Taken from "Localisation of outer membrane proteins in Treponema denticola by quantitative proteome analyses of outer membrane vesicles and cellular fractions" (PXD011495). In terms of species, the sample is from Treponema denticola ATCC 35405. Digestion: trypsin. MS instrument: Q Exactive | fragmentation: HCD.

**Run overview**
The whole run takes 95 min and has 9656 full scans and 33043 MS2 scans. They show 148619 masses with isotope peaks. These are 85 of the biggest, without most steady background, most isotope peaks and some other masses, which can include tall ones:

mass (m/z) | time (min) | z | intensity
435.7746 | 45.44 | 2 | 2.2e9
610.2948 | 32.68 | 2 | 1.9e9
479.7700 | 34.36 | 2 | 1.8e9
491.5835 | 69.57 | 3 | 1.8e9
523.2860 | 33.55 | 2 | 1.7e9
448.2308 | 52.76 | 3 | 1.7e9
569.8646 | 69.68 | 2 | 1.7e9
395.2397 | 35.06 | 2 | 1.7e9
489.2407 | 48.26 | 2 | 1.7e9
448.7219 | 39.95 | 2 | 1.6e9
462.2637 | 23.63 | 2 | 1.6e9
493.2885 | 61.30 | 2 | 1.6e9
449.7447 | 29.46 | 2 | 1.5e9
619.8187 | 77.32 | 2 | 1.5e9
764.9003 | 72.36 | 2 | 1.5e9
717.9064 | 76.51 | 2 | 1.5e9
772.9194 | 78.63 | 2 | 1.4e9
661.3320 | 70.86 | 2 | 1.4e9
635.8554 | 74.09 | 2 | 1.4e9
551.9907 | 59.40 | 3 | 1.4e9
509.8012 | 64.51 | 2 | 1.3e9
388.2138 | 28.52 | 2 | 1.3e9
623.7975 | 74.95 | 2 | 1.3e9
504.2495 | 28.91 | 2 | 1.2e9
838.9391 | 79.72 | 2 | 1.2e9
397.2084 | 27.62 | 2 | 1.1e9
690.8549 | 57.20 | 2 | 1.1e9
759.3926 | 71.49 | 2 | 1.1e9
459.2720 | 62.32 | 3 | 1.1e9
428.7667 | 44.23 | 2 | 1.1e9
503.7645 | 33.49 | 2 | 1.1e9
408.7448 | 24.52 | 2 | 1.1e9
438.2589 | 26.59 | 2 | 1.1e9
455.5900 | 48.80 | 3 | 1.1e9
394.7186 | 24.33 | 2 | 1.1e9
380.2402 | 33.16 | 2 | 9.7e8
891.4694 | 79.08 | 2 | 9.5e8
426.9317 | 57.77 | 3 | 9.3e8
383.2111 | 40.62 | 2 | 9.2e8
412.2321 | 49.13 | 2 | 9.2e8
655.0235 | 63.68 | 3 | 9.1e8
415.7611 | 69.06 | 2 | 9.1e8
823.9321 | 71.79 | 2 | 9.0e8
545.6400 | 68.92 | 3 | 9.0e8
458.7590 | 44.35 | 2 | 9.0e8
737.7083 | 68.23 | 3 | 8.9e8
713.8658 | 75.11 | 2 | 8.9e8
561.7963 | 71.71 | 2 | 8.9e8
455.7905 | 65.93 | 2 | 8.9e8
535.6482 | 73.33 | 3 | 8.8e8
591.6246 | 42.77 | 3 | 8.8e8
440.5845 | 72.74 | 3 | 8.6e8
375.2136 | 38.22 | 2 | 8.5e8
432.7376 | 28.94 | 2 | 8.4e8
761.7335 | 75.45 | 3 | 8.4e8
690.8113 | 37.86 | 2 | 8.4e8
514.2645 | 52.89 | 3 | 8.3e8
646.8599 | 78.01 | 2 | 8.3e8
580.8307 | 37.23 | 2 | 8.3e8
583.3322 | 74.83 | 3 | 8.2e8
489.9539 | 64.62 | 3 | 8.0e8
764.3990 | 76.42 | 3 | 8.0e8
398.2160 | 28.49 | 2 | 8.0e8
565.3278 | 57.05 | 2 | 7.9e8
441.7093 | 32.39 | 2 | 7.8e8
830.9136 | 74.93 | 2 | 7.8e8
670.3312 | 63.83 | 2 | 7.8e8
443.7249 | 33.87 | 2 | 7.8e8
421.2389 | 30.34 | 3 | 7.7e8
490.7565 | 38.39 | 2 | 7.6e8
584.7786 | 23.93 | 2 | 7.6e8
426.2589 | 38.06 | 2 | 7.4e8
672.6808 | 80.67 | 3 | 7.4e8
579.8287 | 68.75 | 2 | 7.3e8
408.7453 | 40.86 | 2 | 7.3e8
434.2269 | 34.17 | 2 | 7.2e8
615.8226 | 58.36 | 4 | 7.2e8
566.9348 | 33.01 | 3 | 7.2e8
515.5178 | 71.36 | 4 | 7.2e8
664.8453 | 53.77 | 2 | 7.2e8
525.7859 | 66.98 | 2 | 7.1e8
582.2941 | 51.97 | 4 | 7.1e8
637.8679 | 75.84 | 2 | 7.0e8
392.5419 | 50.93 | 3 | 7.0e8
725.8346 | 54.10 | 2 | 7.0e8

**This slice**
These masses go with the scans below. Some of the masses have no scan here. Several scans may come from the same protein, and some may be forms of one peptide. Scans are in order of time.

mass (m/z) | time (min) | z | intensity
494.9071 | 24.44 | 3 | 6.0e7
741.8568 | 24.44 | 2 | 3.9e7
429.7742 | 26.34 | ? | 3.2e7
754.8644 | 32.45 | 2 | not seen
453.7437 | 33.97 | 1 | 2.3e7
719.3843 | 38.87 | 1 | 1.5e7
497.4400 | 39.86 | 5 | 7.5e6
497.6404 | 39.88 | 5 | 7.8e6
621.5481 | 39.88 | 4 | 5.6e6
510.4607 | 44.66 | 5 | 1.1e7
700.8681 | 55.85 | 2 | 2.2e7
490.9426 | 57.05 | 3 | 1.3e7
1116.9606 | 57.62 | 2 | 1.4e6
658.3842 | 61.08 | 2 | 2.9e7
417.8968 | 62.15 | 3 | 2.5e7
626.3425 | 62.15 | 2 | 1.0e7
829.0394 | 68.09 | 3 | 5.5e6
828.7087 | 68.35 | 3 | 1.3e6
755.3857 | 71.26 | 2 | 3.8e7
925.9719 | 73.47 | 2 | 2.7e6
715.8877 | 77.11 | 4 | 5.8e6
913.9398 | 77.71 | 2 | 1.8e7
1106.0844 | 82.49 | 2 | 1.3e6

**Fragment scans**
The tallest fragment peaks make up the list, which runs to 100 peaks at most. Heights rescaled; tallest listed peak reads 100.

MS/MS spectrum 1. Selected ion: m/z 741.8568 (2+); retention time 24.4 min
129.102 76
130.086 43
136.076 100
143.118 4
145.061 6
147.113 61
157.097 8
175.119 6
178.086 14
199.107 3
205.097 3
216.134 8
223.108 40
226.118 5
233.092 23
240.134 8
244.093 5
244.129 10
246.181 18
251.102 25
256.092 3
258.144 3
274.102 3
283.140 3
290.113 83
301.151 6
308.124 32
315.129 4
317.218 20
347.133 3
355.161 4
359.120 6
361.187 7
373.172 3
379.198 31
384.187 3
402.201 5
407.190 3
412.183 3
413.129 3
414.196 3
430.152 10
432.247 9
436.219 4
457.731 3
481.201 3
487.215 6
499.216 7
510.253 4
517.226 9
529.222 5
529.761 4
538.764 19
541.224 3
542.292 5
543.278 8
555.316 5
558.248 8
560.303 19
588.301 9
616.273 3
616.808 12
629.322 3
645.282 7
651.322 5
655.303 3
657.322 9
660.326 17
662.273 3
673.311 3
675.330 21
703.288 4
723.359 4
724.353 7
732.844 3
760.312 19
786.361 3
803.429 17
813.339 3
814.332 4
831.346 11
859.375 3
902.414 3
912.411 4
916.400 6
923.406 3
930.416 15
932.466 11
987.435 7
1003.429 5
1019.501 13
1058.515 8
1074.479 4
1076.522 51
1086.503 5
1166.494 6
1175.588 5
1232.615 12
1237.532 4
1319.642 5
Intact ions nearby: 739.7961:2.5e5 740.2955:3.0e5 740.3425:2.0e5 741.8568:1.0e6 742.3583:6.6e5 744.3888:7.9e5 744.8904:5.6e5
Fragment assignments: y1 at 147.113; y2 at 246.181; y3 at 317.218; y4 at 432.247; y5 at 560.303; y6 at 675.330; y7 at 803.429; y8 at 932.466; y9 at 1019.501; y9²⁺ at 510.253; y10 at 1076.522; y10²⁺ at 538.764; y11 at 1175.588; y11²⁺ at 588.301; y12 at 1232.615; y12²⁺ at 616.808; y13 at 1319.642; y13²⁺ at 660.326; b2 at 251.102; b3 at 308.124; b4 at 407.190; b9 at 923.406; b11 at 1166.494; b12 at 1237.532; y1-H2O at 129.102; y1-NH3 at 130.086; y5-H2O at 542.292; y5-NH3 at 543.278; y6-H2O at 657.322; y8-H2O²⁺ at 457.731; y10-H2O at 1058.515; y10-H2O²⁺ at 529.761; y13-H2O²⁺ at 651.322; b2-H2O at 233.092; b3-H2O at 290.113; b7-H2O at 662.273; a2 at 223.108; a4 at 379.198; int SG at 145.061; int GV at 157.097; int KD-CO at 216.134; int EK-H2O at 240.134; int DQ at 244.093; int KD at 244.129; int GSE-H2O at 256.092; int EK at 258.144; int GSE at 274.102; int SGVG at 301.151; int QDA at 315.129; int EKD-H2O at 355.161; int DQD at 359.120; int EKD at 373.172; int GSEK at 402.201; int QDAV at 414.196; int KDQD at 487.215; imm(Y) at 136.076
What it could be:
  YSGVGSEKDQDAVK, 99%
From: Integral membrane protein, YeeE/YedE family (TDE_0151, Q73RD8)

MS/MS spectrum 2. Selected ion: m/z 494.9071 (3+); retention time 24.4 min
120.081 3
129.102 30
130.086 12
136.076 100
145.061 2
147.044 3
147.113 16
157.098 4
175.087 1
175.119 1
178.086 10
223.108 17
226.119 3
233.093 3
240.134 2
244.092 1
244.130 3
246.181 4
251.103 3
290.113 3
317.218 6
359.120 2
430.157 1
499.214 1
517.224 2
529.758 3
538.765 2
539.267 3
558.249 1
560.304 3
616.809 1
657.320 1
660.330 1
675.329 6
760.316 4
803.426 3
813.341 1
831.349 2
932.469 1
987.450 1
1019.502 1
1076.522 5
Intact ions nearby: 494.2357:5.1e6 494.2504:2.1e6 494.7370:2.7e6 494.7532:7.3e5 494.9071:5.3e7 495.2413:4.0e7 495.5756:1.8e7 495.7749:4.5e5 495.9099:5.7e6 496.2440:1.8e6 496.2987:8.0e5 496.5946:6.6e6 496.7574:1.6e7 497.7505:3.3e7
The same neutral mass as scan 1, in a different charge state and at about the same time. Recurring here: scan 1's y6, y7, y8, y9, y10, y10²⁺, y12²⁺ and y13²⁺.
Fragment assignments: y1 at 147.113; y2 at 246.181; y3 at 317.218; y5 at 560.304; y6 at 675.329; y7 at 803.426; y8 at 932.469; y9 at 1019.502; y10 at 1076.522; y10²⁺ at 538.765; y12²⁺ at 616.809; y13²⁺ at 660.330; b2 at 251.103; y1-H2O at 129.102; y1-NH3 at 130.086; y6-H2O at 657.320; y10-H2O²⁺ at 529.758; b2-H2O at 233.093; b3-H2O at 290.113; a2 at 223.108; int SG at 145.061; int GV at 157.098; int DQ at 244.092; int KD at 244.130; int DQD at 359.120; int DQDA at 430.157; imm(Y) at 136.076; y10²⁺ M+1 at 539.267
What it could be:
  YSGVGSEKDQDAVK, 99%
From: Integral membrane protein, YeeE/YedE family (TDE_0151, Q73RD8)

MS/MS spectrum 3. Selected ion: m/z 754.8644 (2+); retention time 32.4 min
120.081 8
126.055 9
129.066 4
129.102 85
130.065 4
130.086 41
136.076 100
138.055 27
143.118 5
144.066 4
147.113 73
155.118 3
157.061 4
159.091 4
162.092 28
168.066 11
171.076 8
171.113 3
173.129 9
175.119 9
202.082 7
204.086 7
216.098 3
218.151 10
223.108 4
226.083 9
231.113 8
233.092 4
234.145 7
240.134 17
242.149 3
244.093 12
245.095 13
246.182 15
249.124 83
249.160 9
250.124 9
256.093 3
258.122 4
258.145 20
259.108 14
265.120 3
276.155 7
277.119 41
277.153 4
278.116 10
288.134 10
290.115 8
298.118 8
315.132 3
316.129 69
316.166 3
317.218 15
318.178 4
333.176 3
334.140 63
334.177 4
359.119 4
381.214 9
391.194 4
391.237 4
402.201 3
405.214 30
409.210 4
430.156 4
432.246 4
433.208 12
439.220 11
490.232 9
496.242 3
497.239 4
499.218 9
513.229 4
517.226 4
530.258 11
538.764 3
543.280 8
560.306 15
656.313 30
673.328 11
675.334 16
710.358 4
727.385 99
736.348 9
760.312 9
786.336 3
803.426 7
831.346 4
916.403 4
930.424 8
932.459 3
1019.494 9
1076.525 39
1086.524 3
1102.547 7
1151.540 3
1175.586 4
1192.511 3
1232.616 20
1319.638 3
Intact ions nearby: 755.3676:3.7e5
Compared with scan 2, this peptide measures about 26.01 Da heavier. The peaks in common include scan 2's y3, y5, y6, y7, y8, y9, y10 and y10²⁺. Moved by the same mass: scan 2's b2 to 277.119.
Fragment assignments: y1 at 147.113; y2 at 246.182; y3 at 317.218; y4 at 432.246; y5 at 560.306; y6 at 675.334; y7 at 803.426; y8 at 932.459; y9 at 1019.494; y10 at 1076.525; y10²⁺ at 538.764; y11 at 1175.586; y12 at 1232.616; y13 at 1319.638; b2 at 277.119; b3 at 334.140; b4 at 433.208; b5 at 490.232; b11 at 1192.511; y1-H2O at 129.102; y1-NH3 at 130.086; y5-NH3 at 543.280; y10-NH3²⁺ at 530.258; b2-H2O at 259.108; b3-H2O at 316.129; a1 at 162.092; a2 at 249.124; a4 at 405.214; int AV-CO at 143.118; int AV at 171.113; int DQ-CO at 216.098; int EK-H2O at 240.134; int DQ at 244.093; int EK at 258.145; int QDA at 315.132; int DQD at 359.119; int GSEK at 402.201; int DQDA at 430.156; imm(Y) at 136.076
What it could be:
  [Delta:H(2)C(2)]-YSGVGSEKDQDAVK, 90%
From: Integral membrane protein, YeeE/YedE family (TDE_0151, Q73RD8)

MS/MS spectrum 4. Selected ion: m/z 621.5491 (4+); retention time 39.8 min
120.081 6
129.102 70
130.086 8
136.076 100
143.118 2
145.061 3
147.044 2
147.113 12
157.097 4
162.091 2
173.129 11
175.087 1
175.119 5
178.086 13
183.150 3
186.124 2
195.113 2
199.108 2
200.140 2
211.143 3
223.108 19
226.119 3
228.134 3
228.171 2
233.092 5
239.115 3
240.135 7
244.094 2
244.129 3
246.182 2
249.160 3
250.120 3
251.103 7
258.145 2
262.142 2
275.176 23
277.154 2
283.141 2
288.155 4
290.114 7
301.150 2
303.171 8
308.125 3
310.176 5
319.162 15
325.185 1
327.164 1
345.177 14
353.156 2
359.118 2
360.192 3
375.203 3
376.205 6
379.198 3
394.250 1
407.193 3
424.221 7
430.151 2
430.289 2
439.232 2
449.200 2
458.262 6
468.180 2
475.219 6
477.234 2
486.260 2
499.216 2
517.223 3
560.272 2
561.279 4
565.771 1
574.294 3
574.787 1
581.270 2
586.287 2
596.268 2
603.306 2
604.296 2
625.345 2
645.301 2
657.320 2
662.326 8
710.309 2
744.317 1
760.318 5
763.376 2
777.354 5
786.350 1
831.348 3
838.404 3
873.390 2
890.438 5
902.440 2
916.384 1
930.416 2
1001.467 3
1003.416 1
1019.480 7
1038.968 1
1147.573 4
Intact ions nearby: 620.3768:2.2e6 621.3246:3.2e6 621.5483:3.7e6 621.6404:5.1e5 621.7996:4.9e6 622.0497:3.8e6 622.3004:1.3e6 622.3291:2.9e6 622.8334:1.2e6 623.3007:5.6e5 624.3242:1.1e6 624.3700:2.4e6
Against scan 1, this peptide measures about 1000.47 Da heavier. Recurring here: scan 1's b2, b3, b4 and y1.
Fragment assignments: y1 at 147.113; y2 at 310.176; y3 at 424.221; y4 at 561.279; y5 at 662.326; y6 at 777.354; y7 at 890.438; y8 at 1019.480; y9 at 1147.573; y9²⁺ at 574.294; y14²⁺ at 838.404; y15²⁺ at 902.440; b2 at 251.103; b3 at 308.125; b4 at 407.193; y1-H2O at 129.102; y1-NH3 at 130.086; y5-NH3 at 645.301; y8-H2O at 1001.467; b2-H2O at 233.092; b3-H2O at 290.114; a2 at 223.108; a4 at 379.198; int SG at 145.061; int GV at 157.097; int VK at 228.171; int TH at 239.115; int EK-H2O at 240.135; int DQ at 244.094; int KD at 244.129; int EK at 258.145; int SGVG at 301.150; int SEK-H2O at 327.164; int SEK at 345.177; int THN at 353.156; int DQD at 359.118; int KELD at 486.260; imm(Y) at 136.076
What it could be:
  YSGVGSEKDQDAVKELDTHNYK, 99%
From: Integral membrane protein, YeeE/YedE family (TDE_0151, Q73RD8)

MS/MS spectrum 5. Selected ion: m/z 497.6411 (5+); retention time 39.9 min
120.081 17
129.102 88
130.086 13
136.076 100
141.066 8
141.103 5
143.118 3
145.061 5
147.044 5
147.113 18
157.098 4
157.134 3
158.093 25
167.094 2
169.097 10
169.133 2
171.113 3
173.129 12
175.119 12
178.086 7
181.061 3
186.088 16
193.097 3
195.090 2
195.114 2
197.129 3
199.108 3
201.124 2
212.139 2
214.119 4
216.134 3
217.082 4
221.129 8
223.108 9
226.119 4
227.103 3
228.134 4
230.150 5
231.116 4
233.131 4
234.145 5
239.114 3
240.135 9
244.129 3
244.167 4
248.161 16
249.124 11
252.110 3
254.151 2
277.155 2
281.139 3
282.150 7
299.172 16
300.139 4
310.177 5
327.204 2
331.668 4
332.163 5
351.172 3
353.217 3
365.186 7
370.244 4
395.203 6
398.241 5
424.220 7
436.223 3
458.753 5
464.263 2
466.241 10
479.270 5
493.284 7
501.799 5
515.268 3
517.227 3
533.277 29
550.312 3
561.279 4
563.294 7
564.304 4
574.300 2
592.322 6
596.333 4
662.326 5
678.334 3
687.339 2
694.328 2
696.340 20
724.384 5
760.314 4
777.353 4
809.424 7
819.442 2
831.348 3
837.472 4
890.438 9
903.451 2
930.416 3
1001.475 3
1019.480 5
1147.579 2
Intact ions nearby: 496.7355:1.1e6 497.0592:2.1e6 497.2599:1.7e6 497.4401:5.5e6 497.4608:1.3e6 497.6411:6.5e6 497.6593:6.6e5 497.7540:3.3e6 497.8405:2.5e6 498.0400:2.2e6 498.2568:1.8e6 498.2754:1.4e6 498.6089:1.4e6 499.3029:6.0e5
Fragment assignments: y1 at 147.113; y2 at 310.177; y3 at 424.220; y4 at 561.279; y5 at 662.326; y5²⁺ at 331.668; y6 at 777.353; y7 at 890.438; y8 at 1019.480; y9 at 1147.579; y1-H2O at 129.102; y1-NH3 at 130.086; y8-H2O at 1001.475; a2 at 223.108; int GVG at 214.119; int SGV-H2O at 226.119; int SGV at 244.129; imm(Y) at 136.076
What it could be:
  YSGVGSEKDQDAVKELDTHNYK with an M+1 precursor, 90%
From: Integral membrane protein, YeeE/YedE family (TDE_0151, Q73RD8)

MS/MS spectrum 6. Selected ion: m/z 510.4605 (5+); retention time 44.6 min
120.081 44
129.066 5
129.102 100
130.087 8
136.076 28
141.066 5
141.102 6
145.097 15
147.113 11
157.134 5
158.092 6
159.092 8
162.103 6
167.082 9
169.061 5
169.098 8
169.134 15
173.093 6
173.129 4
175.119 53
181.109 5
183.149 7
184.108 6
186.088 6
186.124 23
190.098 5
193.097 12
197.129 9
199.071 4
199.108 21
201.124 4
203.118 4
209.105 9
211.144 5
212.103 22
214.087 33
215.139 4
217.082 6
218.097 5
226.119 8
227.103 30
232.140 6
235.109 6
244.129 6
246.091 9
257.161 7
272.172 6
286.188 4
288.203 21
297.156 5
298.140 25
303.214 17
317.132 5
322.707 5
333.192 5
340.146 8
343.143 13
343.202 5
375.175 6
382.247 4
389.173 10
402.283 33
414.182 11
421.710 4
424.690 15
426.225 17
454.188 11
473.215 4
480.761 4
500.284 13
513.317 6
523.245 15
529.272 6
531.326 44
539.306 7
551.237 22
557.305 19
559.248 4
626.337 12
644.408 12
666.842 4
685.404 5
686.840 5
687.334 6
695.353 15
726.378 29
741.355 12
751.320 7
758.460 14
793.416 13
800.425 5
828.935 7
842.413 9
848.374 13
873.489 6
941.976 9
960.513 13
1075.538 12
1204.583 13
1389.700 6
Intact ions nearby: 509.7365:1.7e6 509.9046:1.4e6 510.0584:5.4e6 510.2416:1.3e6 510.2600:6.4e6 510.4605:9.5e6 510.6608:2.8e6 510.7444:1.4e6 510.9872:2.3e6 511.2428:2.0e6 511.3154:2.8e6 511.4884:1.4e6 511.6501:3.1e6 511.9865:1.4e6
Fragment assignments: y1 at 175.119; y2 at 303.214; y3 at 402.283; y4 at 531.326; y5 at 644.408; y5²⁺ at 322.707; y6 at 758.460; y7 at 873.489; y8 at 960.513; y8²⁺ at 480.761; y9 at 1075.538; y10 at 1204.583; y11²⁺ at 666.842; y12 at 1389.700; y12²⁺ at 695.353; y14²⁺ at 793.416; y14³⁺ at 529.272; y15²⁺ at 828.935; y17²⁺ at 941.976; b2 at 211.144; y1-NH3 at 158.092; y2-NH3 at 286.188; y4-H2O at 513.317; y4-H2O²⁺ at 257.161; y12-NH3²⁺ at 686.840; a2 at 183.149; int PEA at 298.140; int MAH at 340.146; int PNM at 343.143; int PVGK at 382.247; int PNMA at 414.182; int NMAH at 454.188; int PNMAH at 551.237
What it could be:
  IPNMAHPEAPVGKEDSDNLEVKR with an M+2 precursor, 98%
From: Serine--tRNA ligase (serS, Q73KB2)

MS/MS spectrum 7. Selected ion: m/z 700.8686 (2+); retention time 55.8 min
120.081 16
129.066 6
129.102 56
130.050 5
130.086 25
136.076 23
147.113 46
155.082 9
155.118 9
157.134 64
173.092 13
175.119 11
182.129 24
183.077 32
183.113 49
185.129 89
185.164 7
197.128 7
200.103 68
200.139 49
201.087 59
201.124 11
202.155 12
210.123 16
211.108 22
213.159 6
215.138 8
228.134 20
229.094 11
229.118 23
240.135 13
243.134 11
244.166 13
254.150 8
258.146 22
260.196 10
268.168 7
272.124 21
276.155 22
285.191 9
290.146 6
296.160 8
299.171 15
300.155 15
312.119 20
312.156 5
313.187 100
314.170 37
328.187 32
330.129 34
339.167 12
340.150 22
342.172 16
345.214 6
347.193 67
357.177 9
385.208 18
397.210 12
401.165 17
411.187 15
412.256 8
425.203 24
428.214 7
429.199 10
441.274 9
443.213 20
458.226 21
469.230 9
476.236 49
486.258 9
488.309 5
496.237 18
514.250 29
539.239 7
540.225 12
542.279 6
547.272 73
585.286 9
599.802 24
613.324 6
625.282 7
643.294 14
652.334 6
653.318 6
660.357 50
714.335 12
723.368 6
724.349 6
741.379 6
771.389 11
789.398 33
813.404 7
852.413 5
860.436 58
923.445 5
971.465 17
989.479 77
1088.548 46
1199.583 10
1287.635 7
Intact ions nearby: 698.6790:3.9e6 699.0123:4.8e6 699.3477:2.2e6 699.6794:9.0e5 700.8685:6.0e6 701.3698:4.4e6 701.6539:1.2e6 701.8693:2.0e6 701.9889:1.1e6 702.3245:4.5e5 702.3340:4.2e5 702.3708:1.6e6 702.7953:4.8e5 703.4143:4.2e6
Fragment assignments: y1 at 147.113; y2 at 276.155; y3 at 347.193; y4 at 476.236; y5 at 547.272; y6 at 660.357; y7 at 789.398; y8 at 860.436; y9 at 989.479; y10 at 1088.548; y12 at 1287.635; b2 at 185.129; b3 at 313.187; b4 at 412.256; b7 at 741.379; y1-H2O at 129.102; y1-NH3 at 130.086; y2-H2O at 258.146; y4-H2O at 458.226; y7-H2O at 771.389; y9-H2O at 971.465; y11-NH3 at 1199.583; y11-H2O²⁺ at 599.802; b3-NH3 at 296.160; b7-H2O at 723.368; b7-NH3 at 724.349; a2 at 157.134; a3 at 285.191; int EA-CO at 173.092; int EA-H2O at 183.077; int AQ at 200.103; int QV-CO at 200.139; int EA at 201.087; int VE-CO at 201.124; int VE-H2O at 211.108; int EL-CO at 215.138; int QV at 228.134; int VE at 229.118; int EL at 243.134; int AEA at 272.124; int AQV at 299.171; int VEA at 300.155; int EAE-H2O at 312.119; int AEL at 314.170; int EAE at 330.129; int QVE-H2O at 339.167; int QVE at 357.177; int AELA at 385.208; int AEAE at 401.165; int AQVE at 428.214; int VEAE at 429.199; int EAEL at 443.213
What it could be:
  IAQVEAELAEAEK, 99%
From: Serine--tRNA ligase (serS, Q73KB2)

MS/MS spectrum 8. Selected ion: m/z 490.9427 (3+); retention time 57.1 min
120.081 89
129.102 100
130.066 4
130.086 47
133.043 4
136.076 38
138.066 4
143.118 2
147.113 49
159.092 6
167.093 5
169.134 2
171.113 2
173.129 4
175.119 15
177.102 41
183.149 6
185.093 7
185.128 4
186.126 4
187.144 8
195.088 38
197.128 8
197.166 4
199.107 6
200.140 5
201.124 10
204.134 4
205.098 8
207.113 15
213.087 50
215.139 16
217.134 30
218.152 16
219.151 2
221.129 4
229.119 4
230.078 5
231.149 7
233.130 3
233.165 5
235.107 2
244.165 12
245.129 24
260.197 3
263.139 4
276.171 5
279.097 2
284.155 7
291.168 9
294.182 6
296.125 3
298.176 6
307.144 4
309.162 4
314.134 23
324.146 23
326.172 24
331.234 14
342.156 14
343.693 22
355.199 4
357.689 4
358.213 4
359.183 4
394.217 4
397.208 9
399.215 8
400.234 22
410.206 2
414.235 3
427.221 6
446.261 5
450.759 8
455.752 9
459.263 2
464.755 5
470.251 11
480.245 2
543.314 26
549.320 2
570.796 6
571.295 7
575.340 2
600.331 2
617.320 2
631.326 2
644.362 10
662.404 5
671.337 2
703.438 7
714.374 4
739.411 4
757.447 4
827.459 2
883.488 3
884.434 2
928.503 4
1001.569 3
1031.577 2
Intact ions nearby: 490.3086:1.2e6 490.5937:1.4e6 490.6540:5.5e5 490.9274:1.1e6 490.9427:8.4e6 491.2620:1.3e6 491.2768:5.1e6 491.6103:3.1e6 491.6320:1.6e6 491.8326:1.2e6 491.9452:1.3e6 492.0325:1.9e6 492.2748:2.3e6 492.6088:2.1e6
Fragment assignments: y1 at 147.113; y2 at 218.152; y3 at 331.234; y4 at 446.261; y5 at 543.314; y6 at 644.362; y7 at 757.447; y9 at 1001.569; b2 at 195.088; b3 at 342.156; b4 at 470.251; b5²⁺ at 284.155; b6 at 714.374; b6²⁺ at 357.689; b7 at 827.459; b7²⁺ at 414.235; b8 at 928.503; b8²⁺ at 464.755; b10²⁺ at 570.796; y1-H2O at 129.102; y1-NH3 at 130.086; y2-H2O at 200.140; y2-NH3 at 201.124; b3-H2O at 324.146; b8-H2O²⁺ at 455.752; a2 at 167.093; int TPD-H2O at 296.125; int TPD at 314.134; int PDI at 326.172; int PFI at 358.213; int PDIA at 397.208; int ITPD at 427.221; int PFIT at 459.263; int PFITPD at 671.337; imm(F) at 120.081; b10²⁺ M+1 at 571.295
What it could be:
  HGFKPFITPDIAK, 99%
From: Serine--tRNA ligase (serS, Q73KB2)

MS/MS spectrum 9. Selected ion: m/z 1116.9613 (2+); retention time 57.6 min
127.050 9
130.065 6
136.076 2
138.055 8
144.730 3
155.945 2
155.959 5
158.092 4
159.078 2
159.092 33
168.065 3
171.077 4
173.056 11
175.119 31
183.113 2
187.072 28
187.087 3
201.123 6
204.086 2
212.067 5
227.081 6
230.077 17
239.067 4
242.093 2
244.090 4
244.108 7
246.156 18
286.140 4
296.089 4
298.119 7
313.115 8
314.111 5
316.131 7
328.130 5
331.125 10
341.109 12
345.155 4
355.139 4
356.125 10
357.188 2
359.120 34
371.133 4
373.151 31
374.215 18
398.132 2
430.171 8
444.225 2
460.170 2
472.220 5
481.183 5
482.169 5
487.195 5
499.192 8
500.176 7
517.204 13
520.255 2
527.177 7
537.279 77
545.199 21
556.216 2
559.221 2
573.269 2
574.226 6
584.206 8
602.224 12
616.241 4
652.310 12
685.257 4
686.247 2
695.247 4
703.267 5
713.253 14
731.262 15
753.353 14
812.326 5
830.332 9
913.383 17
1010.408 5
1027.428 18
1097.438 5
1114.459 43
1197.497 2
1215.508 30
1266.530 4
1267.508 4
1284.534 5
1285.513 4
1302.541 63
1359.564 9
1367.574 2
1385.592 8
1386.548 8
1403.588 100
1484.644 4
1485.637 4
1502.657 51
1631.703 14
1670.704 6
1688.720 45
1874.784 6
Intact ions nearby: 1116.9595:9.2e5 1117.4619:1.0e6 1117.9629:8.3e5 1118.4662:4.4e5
Fragment assignments: y1 at 175.119; y2 at 246.156; y3 at 374.215; y4 at 537.279; y5 at 652.310; y6 at 753.353; y7 at 913.383; y8 at 1027.428; y9 at 1114.459; y10 at 1215.508; y11 at 1302.541; y12 at 1403.588; y13 at 1502.657; y14 at 1631.703; y15 at 1688.720; y16 at 1874.784; b2 at 173.056; b3 at 230.077; b4 at 359.120; b5 at 545.199; b6 at 602.224; b7 at 731.262; b8 at 830.332; y1-NH3 at 158.092; y3-NH3 at 357.188; y4-NH3 at 520.255; y8-NH3 at 1010.408; y9-NH3 at 1097.438; y10-H2O at 1197.497; y11-H2O at 1284.534; y11-NH3 at 1285.513; y13-H2O at 1484.644; y13-NH3 at 1485.637; y15-H2O at 1670.704; b3-H2O at 212.067; b4-H2O at 341.109; b6-H2O at 584.206; b7-H2O at 713.253; b8-H2O at 812.326; a4 at 331.125; a5 at 517.204; a6 at 574.226; a7 at 703.267; int GE-CO at 159.078; int VT-H2O at 183.113; int GE at 187.072; int VT at 201.123; int WG at 244.108; int GEV at 286.140; int EW-H2O at 298.119; int EW at 316.131; int GEW-H2O at 355.139; int GEW at 373.151; int GGEW at 430.171; int WGEV at 472.220; imm(Y) at 136.076; imm(W) at 159.092
What it could be:
  N[Deamidated]GGEWGEVTSTSNC[Carbamidomethyl]TDYQAR, 99%
From: Serine--tRNA ligase (serS, Q73KB2)

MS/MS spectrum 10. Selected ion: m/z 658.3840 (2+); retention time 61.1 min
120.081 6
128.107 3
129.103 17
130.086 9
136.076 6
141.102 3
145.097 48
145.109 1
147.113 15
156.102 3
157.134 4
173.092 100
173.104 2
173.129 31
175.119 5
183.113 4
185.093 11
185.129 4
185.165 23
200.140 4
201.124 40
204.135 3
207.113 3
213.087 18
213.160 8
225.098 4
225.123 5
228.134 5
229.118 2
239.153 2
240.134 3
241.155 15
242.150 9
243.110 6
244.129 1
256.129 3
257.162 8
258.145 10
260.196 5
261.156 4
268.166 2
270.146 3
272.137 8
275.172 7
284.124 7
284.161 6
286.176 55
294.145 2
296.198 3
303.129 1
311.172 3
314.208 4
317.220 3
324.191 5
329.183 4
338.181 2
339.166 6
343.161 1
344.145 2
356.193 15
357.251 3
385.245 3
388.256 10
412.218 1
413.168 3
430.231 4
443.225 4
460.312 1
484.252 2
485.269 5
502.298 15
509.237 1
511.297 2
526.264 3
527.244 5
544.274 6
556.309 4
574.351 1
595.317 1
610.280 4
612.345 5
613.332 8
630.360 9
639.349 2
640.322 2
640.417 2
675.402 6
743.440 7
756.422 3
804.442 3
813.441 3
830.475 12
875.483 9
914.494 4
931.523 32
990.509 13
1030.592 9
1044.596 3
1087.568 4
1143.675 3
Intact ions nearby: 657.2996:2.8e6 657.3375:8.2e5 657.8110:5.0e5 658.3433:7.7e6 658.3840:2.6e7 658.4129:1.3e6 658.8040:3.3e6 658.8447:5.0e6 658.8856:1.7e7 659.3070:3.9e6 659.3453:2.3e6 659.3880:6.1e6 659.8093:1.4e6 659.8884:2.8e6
Fragment assignments: y1 at 147.113; y2 at 275.172; y3 at 388.256; y4 at 502.298; y5 at 630.360; y6 at 743.440; y7 at 830.475; y8 at 931.523; y9 at 1030.592; y10 at 1143.675; b2 at 173.092; b3 at 286.176; b4 at 385.245; y1-H2O at 129.103; y1-NH3 at 130.086; y2-H2O at 257.162; y2-NH3 at 258.145; y4-NH3 at 485.269; y5-NH3 at 613.332; y7-NH3 at 813.441; y8-NH3 at 914.494; b3-H2O at 268.166; a2 at 145.097; a4 at 357.251; int AL-CO at 157.134; int VT-CO at 173.129; int VT-H2O at 183.113; int AL at 185.129; int LV-CO at 185.165; int NL-CO at 200.140; int VT at 201.124; int LV at 213.160; int NL at 228.134; int LQ at 242.150; int QN at 243.110; int LVT-H2O at 296.198; int SLQ-H2O at 311.172; int LVT at 314.208; int SLQ at 329.183; int LQN at 356.193; int TSLQ at 430.231; int SLQN at 443.225; int QNLQ at 484.252
What it could be:
  TALVTSLQNLQK, 99%
From: Serine--tRNA ligase (serS, Q73KB2)
Probably co-isolated: DIPDAETNSLLK (2+), giving b2 at 229.118; y2 at 260.196; y4 at 460.312; y6 at 675.402; y7 at 804.442; y8 at 875.483; y9 at 990.509; y10 at 1087.568

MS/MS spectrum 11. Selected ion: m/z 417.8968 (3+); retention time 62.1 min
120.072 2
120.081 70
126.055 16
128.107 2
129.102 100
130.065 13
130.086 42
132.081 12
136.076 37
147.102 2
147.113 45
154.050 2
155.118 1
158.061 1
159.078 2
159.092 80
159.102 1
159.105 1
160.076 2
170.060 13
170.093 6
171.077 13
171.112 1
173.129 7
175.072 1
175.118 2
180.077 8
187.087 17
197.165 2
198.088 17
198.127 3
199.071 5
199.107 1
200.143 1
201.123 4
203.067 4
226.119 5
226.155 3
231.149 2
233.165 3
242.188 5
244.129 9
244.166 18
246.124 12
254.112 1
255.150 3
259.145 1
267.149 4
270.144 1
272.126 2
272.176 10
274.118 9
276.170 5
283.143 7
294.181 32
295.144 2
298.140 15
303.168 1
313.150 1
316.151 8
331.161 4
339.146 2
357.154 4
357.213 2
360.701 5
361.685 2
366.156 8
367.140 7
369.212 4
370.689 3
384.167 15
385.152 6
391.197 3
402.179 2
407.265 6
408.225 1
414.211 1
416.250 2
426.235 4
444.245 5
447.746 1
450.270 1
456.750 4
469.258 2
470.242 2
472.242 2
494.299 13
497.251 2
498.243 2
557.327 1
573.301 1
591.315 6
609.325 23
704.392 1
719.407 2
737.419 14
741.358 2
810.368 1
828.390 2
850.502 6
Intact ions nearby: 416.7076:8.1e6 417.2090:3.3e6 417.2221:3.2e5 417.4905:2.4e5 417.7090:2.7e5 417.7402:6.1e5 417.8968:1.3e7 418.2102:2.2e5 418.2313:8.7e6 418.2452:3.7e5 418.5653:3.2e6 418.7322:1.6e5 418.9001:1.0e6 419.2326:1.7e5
Fragment assignments: y1 at 147.113; y2 at 294.181; y3 at 407.265; y4 at 494.299; y5 at 609.325; y6 at 737.419; y6²⁺ at 369.212; y7 at 850.502; b3 at 402.179; y1-H2O at 129.102; y1-NH3 at 130.086; y2-H2O at 276.170; y5-H2O at 591.315; y6-H2O at 719.407; y6-NH3²⁺ at 360.701; b2-H2O at 198.088; b2-NH3 at 199.071; b3-H2O at 384.167; b3-NH3 at 385.152; b4-H2O at 497.251; b6-NH3 at 741.358; b6-H2O²⁺ at 370.689; b7-NH3 at 828.390; int SL-CO at 173.129; int DS-CO at 175.072; int SL at 201.123; int DS at 203.067; int IK at 242.188; int KD at 244.129; int SW-CO at 246.124; int SW at 274.118; int DSL-H2O at 298.140; int KDS-H2O at 313.150; int DSL at 316.151; int KDS at 331.161; int IKD at 357.213; int IKDS at 444.245; imm(F) at 120.081; imm(W) at 159.092
What it could be:
  QSWIKDSLFK, 99%
From: Integral membrane protein, YeeE/YedE family (TDE_0151, Q73RD8)

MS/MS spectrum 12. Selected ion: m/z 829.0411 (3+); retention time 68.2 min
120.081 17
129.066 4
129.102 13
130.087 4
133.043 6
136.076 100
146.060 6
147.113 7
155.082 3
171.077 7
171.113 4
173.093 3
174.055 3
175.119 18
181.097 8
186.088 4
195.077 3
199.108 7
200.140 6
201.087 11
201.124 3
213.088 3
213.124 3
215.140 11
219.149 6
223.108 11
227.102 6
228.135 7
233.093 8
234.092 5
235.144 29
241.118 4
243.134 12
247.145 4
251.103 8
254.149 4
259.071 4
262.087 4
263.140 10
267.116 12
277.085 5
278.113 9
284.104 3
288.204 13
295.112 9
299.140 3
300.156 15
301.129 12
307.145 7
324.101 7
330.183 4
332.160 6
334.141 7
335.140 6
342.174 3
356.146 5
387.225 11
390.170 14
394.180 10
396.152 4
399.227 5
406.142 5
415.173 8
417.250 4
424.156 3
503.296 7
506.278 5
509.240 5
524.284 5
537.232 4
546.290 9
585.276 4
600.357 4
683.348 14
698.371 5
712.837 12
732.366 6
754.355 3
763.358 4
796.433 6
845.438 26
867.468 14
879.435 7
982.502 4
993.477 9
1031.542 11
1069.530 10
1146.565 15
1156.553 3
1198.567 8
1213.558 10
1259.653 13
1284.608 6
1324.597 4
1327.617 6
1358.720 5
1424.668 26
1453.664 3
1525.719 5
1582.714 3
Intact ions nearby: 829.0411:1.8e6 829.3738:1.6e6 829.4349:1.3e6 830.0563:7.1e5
Fragment assignments: y1 at 175.119; y2 at 288.204; y3 at 417.250; y4 at 546.290; y5 at 683.348; y5²⁺ at 342.174; y6 at 796.433; y7 at 867.468; y8 at 982.502; y9 at 1069.530; y10 at 1198.567; y11 at 1327.617; y12 at 1424.668; y12²⁺ at 712.837; y13 at 1525.719; y13²⁺ at 763.358; b2 at 243.134; b3 at 390.170; y13-H2O²⁺ at 754.355; a2 at 215.140; int DAL at 300.156; int PEE at 356.146; int M[Oxidation]FV at 394.180; int HEE at 396.152; int EM[Oxidation]F-H2O at 406.142; int EM[Oxidation]F at 424.156; int LHEE at 509.240; imm(F) at 120.081; imm(C(cam)) at 133.043; imm(Y) at 136.076
What it could be:
  LEM[Oxidation]FVYC[Carbamidomethyl]TPEESDALHEELR with an M+1 precursor, 99%
From: Serine--tRNA ligase (serS, Q73KB2)

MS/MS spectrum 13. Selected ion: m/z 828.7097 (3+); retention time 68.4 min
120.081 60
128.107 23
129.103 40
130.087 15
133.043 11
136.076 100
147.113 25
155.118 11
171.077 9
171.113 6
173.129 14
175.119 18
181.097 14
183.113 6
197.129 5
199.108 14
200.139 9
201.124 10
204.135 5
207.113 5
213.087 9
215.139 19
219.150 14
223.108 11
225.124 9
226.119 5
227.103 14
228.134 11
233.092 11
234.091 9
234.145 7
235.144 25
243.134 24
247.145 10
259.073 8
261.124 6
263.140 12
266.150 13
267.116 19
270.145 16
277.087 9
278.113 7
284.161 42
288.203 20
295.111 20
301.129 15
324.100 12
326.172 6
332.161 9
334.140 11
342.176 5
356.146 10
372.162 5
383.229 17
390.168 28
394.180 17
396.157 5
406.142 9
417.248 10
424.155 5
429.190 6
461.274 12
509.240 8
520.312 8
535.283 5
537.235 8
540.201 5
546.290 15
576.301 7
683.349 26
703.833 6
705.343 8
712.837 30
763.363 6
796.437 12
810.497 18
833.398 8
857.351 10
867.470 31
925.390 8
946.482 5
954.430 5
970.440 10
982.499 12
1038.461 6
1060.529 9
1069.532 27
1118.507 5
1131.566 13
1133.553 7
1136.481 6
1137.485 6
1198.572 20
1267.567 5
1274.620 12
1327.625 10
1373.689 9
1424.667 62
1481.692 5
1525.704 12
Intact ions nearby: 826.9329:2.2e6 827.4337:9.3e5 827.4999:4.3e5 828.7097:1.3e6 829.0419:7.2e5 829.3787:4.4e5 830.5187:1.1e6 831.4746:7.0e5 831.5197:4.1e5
Fragment assignments: y1 at 175.119; y2 at 288.203; y3 at 417.248; y4 at 546.290; y5 at 683.349; y5²⁺ at 342.176; y6 at 796.437; y7 at 867.470; y8 at 982.499; y9 at 1069.532; y10 at 1198.572; y11 at 1327.625; y12 at 1424.667; y12²⁺ at 712.837; y13 at 1525.704; y13²⁺ at 763.363; b2 at 243.134; b3 at 390.168; b4 at 537.235; y12-H2O²⁺ at 703.833; b2-H2O at 225.124; b3-CH4SO at 326.172; b3-H2O at 372.162; a2 at 215.139; a4 at 509.240; int TP-CO at 171.113; int TP-H2O at 181.097; int TP at 199.108; int FV-CO at 219.150; int PE at 227.103; int VY-CO at 235.144; int FV at 247.145; int VY at 263.140; int M[Oxidation]F-CO at 267.116; int EM[Oxidation] at 277.087; int M[Oxidation]F at 295.111; int YC[Carbamidomethyl] at 324.100; int PEE at 356.146; int M[Oxidation]FV at 394.180; int EM[Oxidation]F-H2O at 406.142; int EM[Oxidation]F at 424.155; imm(F) at 120.081; imm(C(cam)) at 133.043; imm(Y) at 136.076
What it could be:
  LEM[Oxidation]FVYC[Carbamidomethyl]TPEESDALHEELR, 99%
From: Serine--tRNA ligase (serS, Q73KB2)

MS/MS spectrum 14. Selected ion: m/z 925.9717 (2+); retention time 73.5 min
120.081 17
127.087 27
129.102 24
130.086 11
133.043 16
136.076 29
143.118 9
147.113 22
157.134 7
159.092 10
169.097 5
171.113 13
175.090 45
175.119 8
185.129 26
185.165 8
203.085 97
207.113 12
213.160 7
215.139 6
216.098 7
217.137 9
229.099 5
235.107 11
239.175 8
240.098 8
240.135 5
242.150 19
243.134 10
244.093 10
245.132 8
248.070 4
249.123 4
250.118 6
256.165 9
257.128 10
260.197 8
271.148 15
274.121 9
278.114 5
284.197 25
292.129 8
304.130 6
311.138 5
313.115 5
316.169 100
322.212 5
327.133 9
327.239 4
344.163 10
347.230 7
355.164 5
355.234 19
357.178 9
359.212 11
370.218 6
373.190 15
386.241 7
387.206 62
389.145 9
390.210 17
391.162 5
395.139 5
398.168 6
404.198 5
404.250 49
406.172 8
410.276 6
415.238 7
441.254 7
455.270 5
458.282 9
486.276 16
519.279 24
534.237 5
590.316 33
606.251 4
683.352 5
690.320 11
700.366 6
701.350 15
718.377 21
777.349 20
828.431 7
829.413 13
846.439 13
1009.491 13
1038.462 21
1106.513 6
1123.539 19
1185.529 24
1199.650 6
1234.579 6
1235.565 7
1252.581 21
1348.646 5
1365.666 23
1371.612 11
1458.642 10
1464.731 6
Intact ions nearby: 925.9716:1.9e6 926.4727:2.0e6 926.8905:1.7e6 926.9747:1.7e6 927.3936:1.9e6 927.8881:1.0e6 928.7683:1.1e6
Fragment assignments: y1 at 147.113; y2 at 260.197; y3 at 347.230; y4 at 404.250; y5 at 519.279; y6 at 590.316; y7 at 718.377; y8 at 846.439; y9 at 1009.491; y10 at 1123.539; y11 at 1252.581; y12 at 1365.666; y13 at 1464.731; b2 at 203.085; b3 at 316.169; b4 at 387.206; b5 at 486.276; y1-H2O at 129.102; y1-NH3 at 130.086; y4-H2O at 386.241; y7-H2O at 700.366; y7-NH3 at 701.350; y8-NH3 at 829.413; y10-NH3 at 1106.513; y11-H2O at 1234.579; y11-NH3 at 1235.565; y12-NH3 at 1348.646; a2 at 175.090; a4 at 359.212; a5 at 458.282; int AV-CO at 143.118; int IA-CO at 157.134; int AV at 171.113; int IA at 185.129; int VL-CO at 185.165; int VL at 213.160; int LE-CO at 215.139; int EN-CO at 216.098; int MI-CO at 217.137; int LE at 243.134; int EN at 244.093; int MI at 245.132; int NY-CO at 250.118; int NY at 278.114; int IAV at 284.197; int YQ at 292.129; int LEN at 357.178; int NYQ at 406.172; int MIAV at 415.238; imm(Y) at 136.076
What it could be:
  AMIAVLENYQQADGSIK, 99%
From: Serine--tRNA ligase (serS, Q73KB2)

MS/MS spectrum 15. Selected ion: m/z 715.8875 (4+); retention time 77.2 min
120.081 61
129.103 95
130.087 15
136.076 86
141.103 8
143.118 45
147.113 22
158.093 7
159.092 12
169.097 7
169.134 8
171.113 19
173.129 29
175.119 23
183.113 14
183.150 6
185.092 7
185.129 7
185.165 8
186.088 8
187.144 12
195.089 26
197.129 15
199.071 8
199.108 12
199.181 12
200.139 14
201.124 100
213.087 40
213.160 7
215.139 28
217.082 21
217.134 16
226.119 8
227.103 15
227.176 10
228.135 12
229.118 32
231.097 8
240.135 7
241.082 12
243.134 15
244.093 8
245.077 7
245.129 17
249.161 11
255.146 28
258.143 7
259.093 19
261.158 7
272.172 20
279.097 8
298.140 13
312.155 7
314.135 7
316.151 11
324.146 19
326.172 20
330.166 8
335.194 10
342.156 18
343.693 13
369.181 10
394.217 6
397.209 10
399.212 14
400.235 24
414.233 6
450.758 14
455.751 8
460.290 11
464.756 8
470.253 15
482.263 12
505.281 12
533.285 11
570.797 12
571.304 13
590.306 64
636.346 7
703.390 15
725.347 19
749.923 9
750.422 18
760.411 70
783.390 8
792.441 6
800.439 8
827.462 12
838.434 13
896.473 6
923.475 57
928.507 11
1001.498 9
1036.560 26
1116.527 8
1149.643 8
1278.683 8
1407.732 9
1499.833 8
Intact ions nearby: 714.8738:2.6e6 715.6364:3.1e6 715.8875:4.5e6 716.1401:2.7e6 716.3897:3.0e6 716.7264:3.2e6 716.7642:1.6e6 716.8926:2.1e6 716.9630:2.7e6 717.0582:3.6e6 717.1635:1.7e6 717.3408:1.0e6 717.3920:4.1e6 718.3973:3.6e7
Fragment assignments: y1 at 175.119; y2 at 272.172; y4 at 533.285; y5 at 590.306; y6 at 703.390; y7 at 760.411; y8 at 923.475; y9 at 1036.560; y10 at 1149.643; y11 at 1278.683; y12 at 1407.732; b2 at 195.089; b3 at 342.156; b4 at 470.253; b7 at 827.462; b7²⁺ at 414.233; b8 at 928.507; b8²⁺ at 464.756; b10²⁺ at 570.797; y1-NH3 at 158.093; y2-NH3 at 255.146; b3-H2O at 324.146; b8-H2O²⁺ at 455.751; int GIG at 228.135; int TPD at 314.135; int PDI at 326.172; int PDIA at 397.209; imm(F) at 120.081; imm(Y) at 136.076
What it could be:
  HGFKPFITPDIAKEEILYGIGFNPR with an M+1 precursor, 99%
From: Serine--tRNA ligase (serS, Q73KB2)

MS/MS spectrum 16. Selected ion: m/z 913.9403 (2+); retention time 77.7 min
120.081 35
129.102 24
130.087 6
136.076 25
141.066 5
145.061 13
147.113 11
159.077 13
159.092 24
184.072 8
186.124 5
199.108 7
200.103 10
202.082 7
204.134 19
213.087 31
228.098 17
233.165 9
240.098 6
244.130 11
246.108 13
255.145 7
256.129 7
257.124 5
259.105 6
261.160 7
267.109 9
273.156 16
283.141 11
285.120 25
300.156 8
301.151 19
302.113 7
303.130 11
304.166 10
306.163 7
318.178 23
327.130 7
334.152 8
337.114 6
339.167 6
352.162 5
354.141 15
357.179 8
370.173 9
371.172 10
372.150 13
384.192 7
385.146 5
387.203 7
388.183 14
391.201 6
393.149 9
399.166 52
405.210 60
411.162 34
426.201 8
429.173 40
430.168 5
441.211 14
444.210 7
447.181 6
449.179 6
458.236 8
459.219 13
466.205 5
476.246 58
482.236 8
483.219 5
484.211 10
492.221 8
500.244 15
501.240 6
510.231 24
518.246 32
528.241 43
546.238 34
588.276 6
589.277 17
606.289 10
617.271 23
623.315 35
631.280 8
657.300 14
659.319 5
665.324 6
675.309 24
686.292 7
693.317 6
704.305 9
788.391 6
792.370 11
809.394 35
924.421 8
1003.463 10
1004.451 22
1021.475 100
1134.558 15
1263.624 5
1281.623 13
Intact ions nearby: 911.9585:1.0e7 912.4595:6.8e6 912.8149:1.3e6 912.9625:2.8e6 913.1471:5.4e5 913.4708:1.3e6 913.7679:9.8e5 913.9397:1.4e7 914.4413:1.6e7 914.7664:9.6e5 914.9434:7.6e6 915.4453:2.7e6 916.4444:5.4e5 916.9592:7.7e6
Fragment assignments: y1 at 147.113; y2 at 204.134; y3 at 318.178; y4 at 405.210; y5 at 476.246; y6 at 623.315; y7 at 809.394; y8 at 924.421; y9 at 1021.475; y10 at 1134.558; y11 at 1281.623; b2 at 145.061; b3 at 246.108; b4 at 303.130; b6 at 447.181; b8 at 693.317; y1-H2O at 129.102; y1-NH3 at 130.087; y2-H2O at 186.124; y3-NH3 at 301.151; y4-H2O at 387.203; y4-NH3 at 388.183; y5-H2O at 458.236; y5-NH3 at 459.219; y6-NH3 at 606.289; y7-NH3 at 792.370; y9-H2O at 1003.463; y9-NH3 at 1004.451; y11-H2O at 1263.624; b3-H2O at 228.098; b4-H2O at 285.120; b5-H2O at 372.150; b6-H2O at 429.173; b7-H2O at 528.241; b8-H2O at 675.309; b9-H2O at 788.391; a8 at 665.324; int GT-H2O at 141.066; int GT at 159.077; int SN-H2O at 184.072; int SN at 202.082; int PD at 213.087; int FI-CO at 233.165; int SGV at 244.130; int SNG at 259.105; int FI at 261.160; int DW at 302.113; int GVF at 304.166; int WF-CO at 306.163; int WF at 334.152; int SGVF at 391.201; int PDW at 399.166; int DWF at 449.179; int WFAS at 492.221; int PDWF at 546.238; int PDWFA at 617.271; int PDWFAS at 704.305; imm(F) at 120.081; imm(W) at 159.092
What it could be:
  SGTGSGVFIPDWFASNGK, 99%
From: Integral membrane protein, YeeE/YedE family (TDE_0151, Q73RD8)

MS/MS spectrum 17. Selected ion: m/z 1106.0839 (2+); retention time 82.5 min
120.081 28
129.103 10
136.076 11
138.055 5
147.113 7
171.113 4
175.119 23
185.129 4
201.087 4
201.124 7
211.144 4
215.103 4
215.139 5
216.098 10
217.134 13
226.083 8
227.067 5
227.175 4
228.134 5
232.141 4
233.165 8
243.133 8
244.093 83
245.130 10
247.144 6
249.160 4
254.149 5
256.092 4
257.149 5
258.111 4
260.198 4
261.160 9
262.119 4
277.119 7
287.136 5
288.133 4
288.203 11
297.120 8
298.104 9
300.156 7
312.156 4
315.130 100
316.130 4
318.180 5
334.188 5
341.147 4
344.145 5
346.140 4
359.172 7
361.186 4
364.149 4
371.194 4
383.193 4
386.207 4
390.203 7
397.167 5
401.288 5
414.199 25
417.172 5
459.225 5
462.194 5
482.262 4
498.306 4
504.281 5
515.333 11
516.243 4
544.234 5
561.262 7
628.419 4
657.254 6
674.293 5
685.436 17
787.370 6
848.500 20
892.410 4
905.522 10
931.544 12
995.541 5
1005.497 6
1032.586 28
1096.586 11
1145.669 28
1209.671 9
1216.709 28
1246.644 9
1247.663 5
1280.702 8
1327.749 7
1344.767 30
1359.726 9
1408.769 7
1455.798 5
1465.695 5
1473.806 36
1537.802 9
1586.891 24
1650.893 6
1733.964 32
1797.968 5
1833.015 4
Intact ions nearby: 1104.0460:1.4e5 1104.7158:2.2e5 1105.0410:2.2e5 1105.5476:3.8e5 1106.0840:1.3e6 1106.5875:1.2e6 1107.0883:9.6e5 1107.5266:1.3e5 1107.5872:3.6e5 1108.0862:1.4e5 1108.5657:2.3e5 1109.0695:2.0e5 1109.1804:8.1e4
Fragment assignments: y1 at 175.119; y2 at 288.203; y3 at 401.288; y4 at 515.333; y5 at 628.419; y6 at 685.436; y7 at 848.500; y8 at 995.541; y9 at 1096.586; y10 at 1209.671; y11 at 1280.702; y12 at 1408.769; y13 at 1537.802; y14 at 1650.893; y15 at 1797.968; b2 at 244.093; b3 at 315.130; b4 at 414.199; b5 at 561.262; y4-NH3 at 498.306; y8-CH4SO at 931.544; y9-CH4SO at 1032.586; y10-CH4SO at 1145.669; y11-CH4SO at 1216.709; y12-CH4SO at 1344.767; y13-CH4SO at 1473.806; y14-CH4SO at 1586.891; y15-CH4SO at 1733.964; b2-H2O at 226.083; b2-NH3 at 227.067; b3-H2O at 297.120; b3-NH3 at 298.104; b4-NH3 at 397.167; b5-NH3 at 544.234; a2 at 216.098; a3 at 287.136; a4 at 386.207; int AV at 171.113; int AL at 185.129; int EA at 201.087; int LT at 215.139; int IL at 227.175; int LN at 228.134; int FL-CO at 233.165; int LE at 243.133; int VF at 247.144; int EQ at 258.111; int FL at 261.160; int EAV at 300.156; int AVF at 318.180; int LEQ at 371.194; int FLE at 390.203; imm(F) at 120.081; imm(Y) at 136.076
What it could be:
  NEAVFLEQALTM[Oxidation]YGLNILR, 99%
From: Serine--tRNA ligase (serS, Q73KB2)

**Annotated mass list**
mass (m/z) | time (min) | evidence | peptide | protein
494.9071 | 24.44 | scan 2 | YSGVGSEKDQDAVK | Integral membrane protein, YeeE/YedE family (Q73RD8)
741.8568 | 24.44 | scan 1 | YSGVGSEKDQDAVK | Integral membrane protein, YeeE/YedE family (Q73RD8)
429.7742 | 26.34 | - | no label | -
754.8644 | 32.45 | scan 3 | [Delta:H(2)C(2)]-YSGVGSEKDQDAVK | Integral membrane protein, YeeE/YedE family (Q73RD8)
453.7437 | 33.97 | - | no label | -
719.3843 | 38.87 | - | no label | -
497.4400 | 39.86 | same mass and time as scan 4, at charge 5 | YSGVGSEKDQDAVKELDTHNYK | Integral membrane protein, YeeE/YedE family (Q73RD8)
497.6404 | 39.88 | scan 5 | YSGVGSEKDQDAVKELDTHNYK with an M+1 precursor | Integral membrane protein, YeeE/YedE family (Q73RD8)
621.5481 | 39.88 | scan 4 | YSGVGSEKDQDAVKELDTHNYK | Integral membrane protein, YeeE/YedE family (Q73RD8)
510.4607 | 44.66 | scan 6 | IPNMAHPEAPVGKEDSDNLEVKR with an M+2 precursor | serS
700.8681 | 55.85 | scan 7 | IAQVEAELAEAEK | serS
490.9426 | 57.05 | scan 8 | HGFKPFITPDIAK | serS
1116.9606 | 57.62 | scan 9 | N[Deamidated]GGEWGEVTSTSNC[Carbamidomethyl]TDYQAR | serS
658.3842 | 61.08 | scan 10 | TALVTSLQNLQK | serS
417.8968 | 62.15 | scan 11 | QSWIKDSLFK | Integral membrane protein, YeeE/YedE family (Q73RD8)
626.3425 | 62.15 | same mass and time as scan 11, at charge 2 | QSWIKDSLFK | Integral membrane protein, YeeE/YedE family (Q73RD8)
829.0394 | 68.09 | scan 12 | LEM[Oxidation]FVYC[Carbamidomethyl]TPEESDALHEELR with an M+1 precursor | serS
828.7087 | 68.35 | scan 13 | LEM[Oxidation]FVYC[Carbamidomethyl]TPEESDALHEELR | serS
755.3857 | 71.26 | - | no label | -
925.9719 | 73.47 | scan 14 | AMIAVLENYQQADGSIK | serS
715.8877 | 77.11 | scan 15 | HGFKPFITPDIAKEEILYGIGFNPR with an M+1 precursor | serS
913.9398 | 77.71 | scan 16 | SGTGSGVFIPDWFASNGK | Integral membrane protein, YeeE/YedE family (Q73RD8)
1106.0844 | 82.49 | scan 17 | NEAVFLEQALTM[Oxidation]YGLNILR | serS

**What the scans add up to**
- Scans 1, 2, 3, 4, 5, 11 and 16: 4 peptides of Integral membrane protein, YeeE/YedE family (TDE_0151, Q73RD8). These scans cover residues 156-183 and 217-238 of its 418 residues.
- Scans 6, 7, 8, 9, 10, 12, 13, 14, 15 and 17: 9 peptides of Serine--tRNA ligase (serS, Q73KB2). These scans cover residues 38-49, 81-93, 102-124, 166-184, 186-210, 282-301, 343-362 and 391-407 of its 422 residues.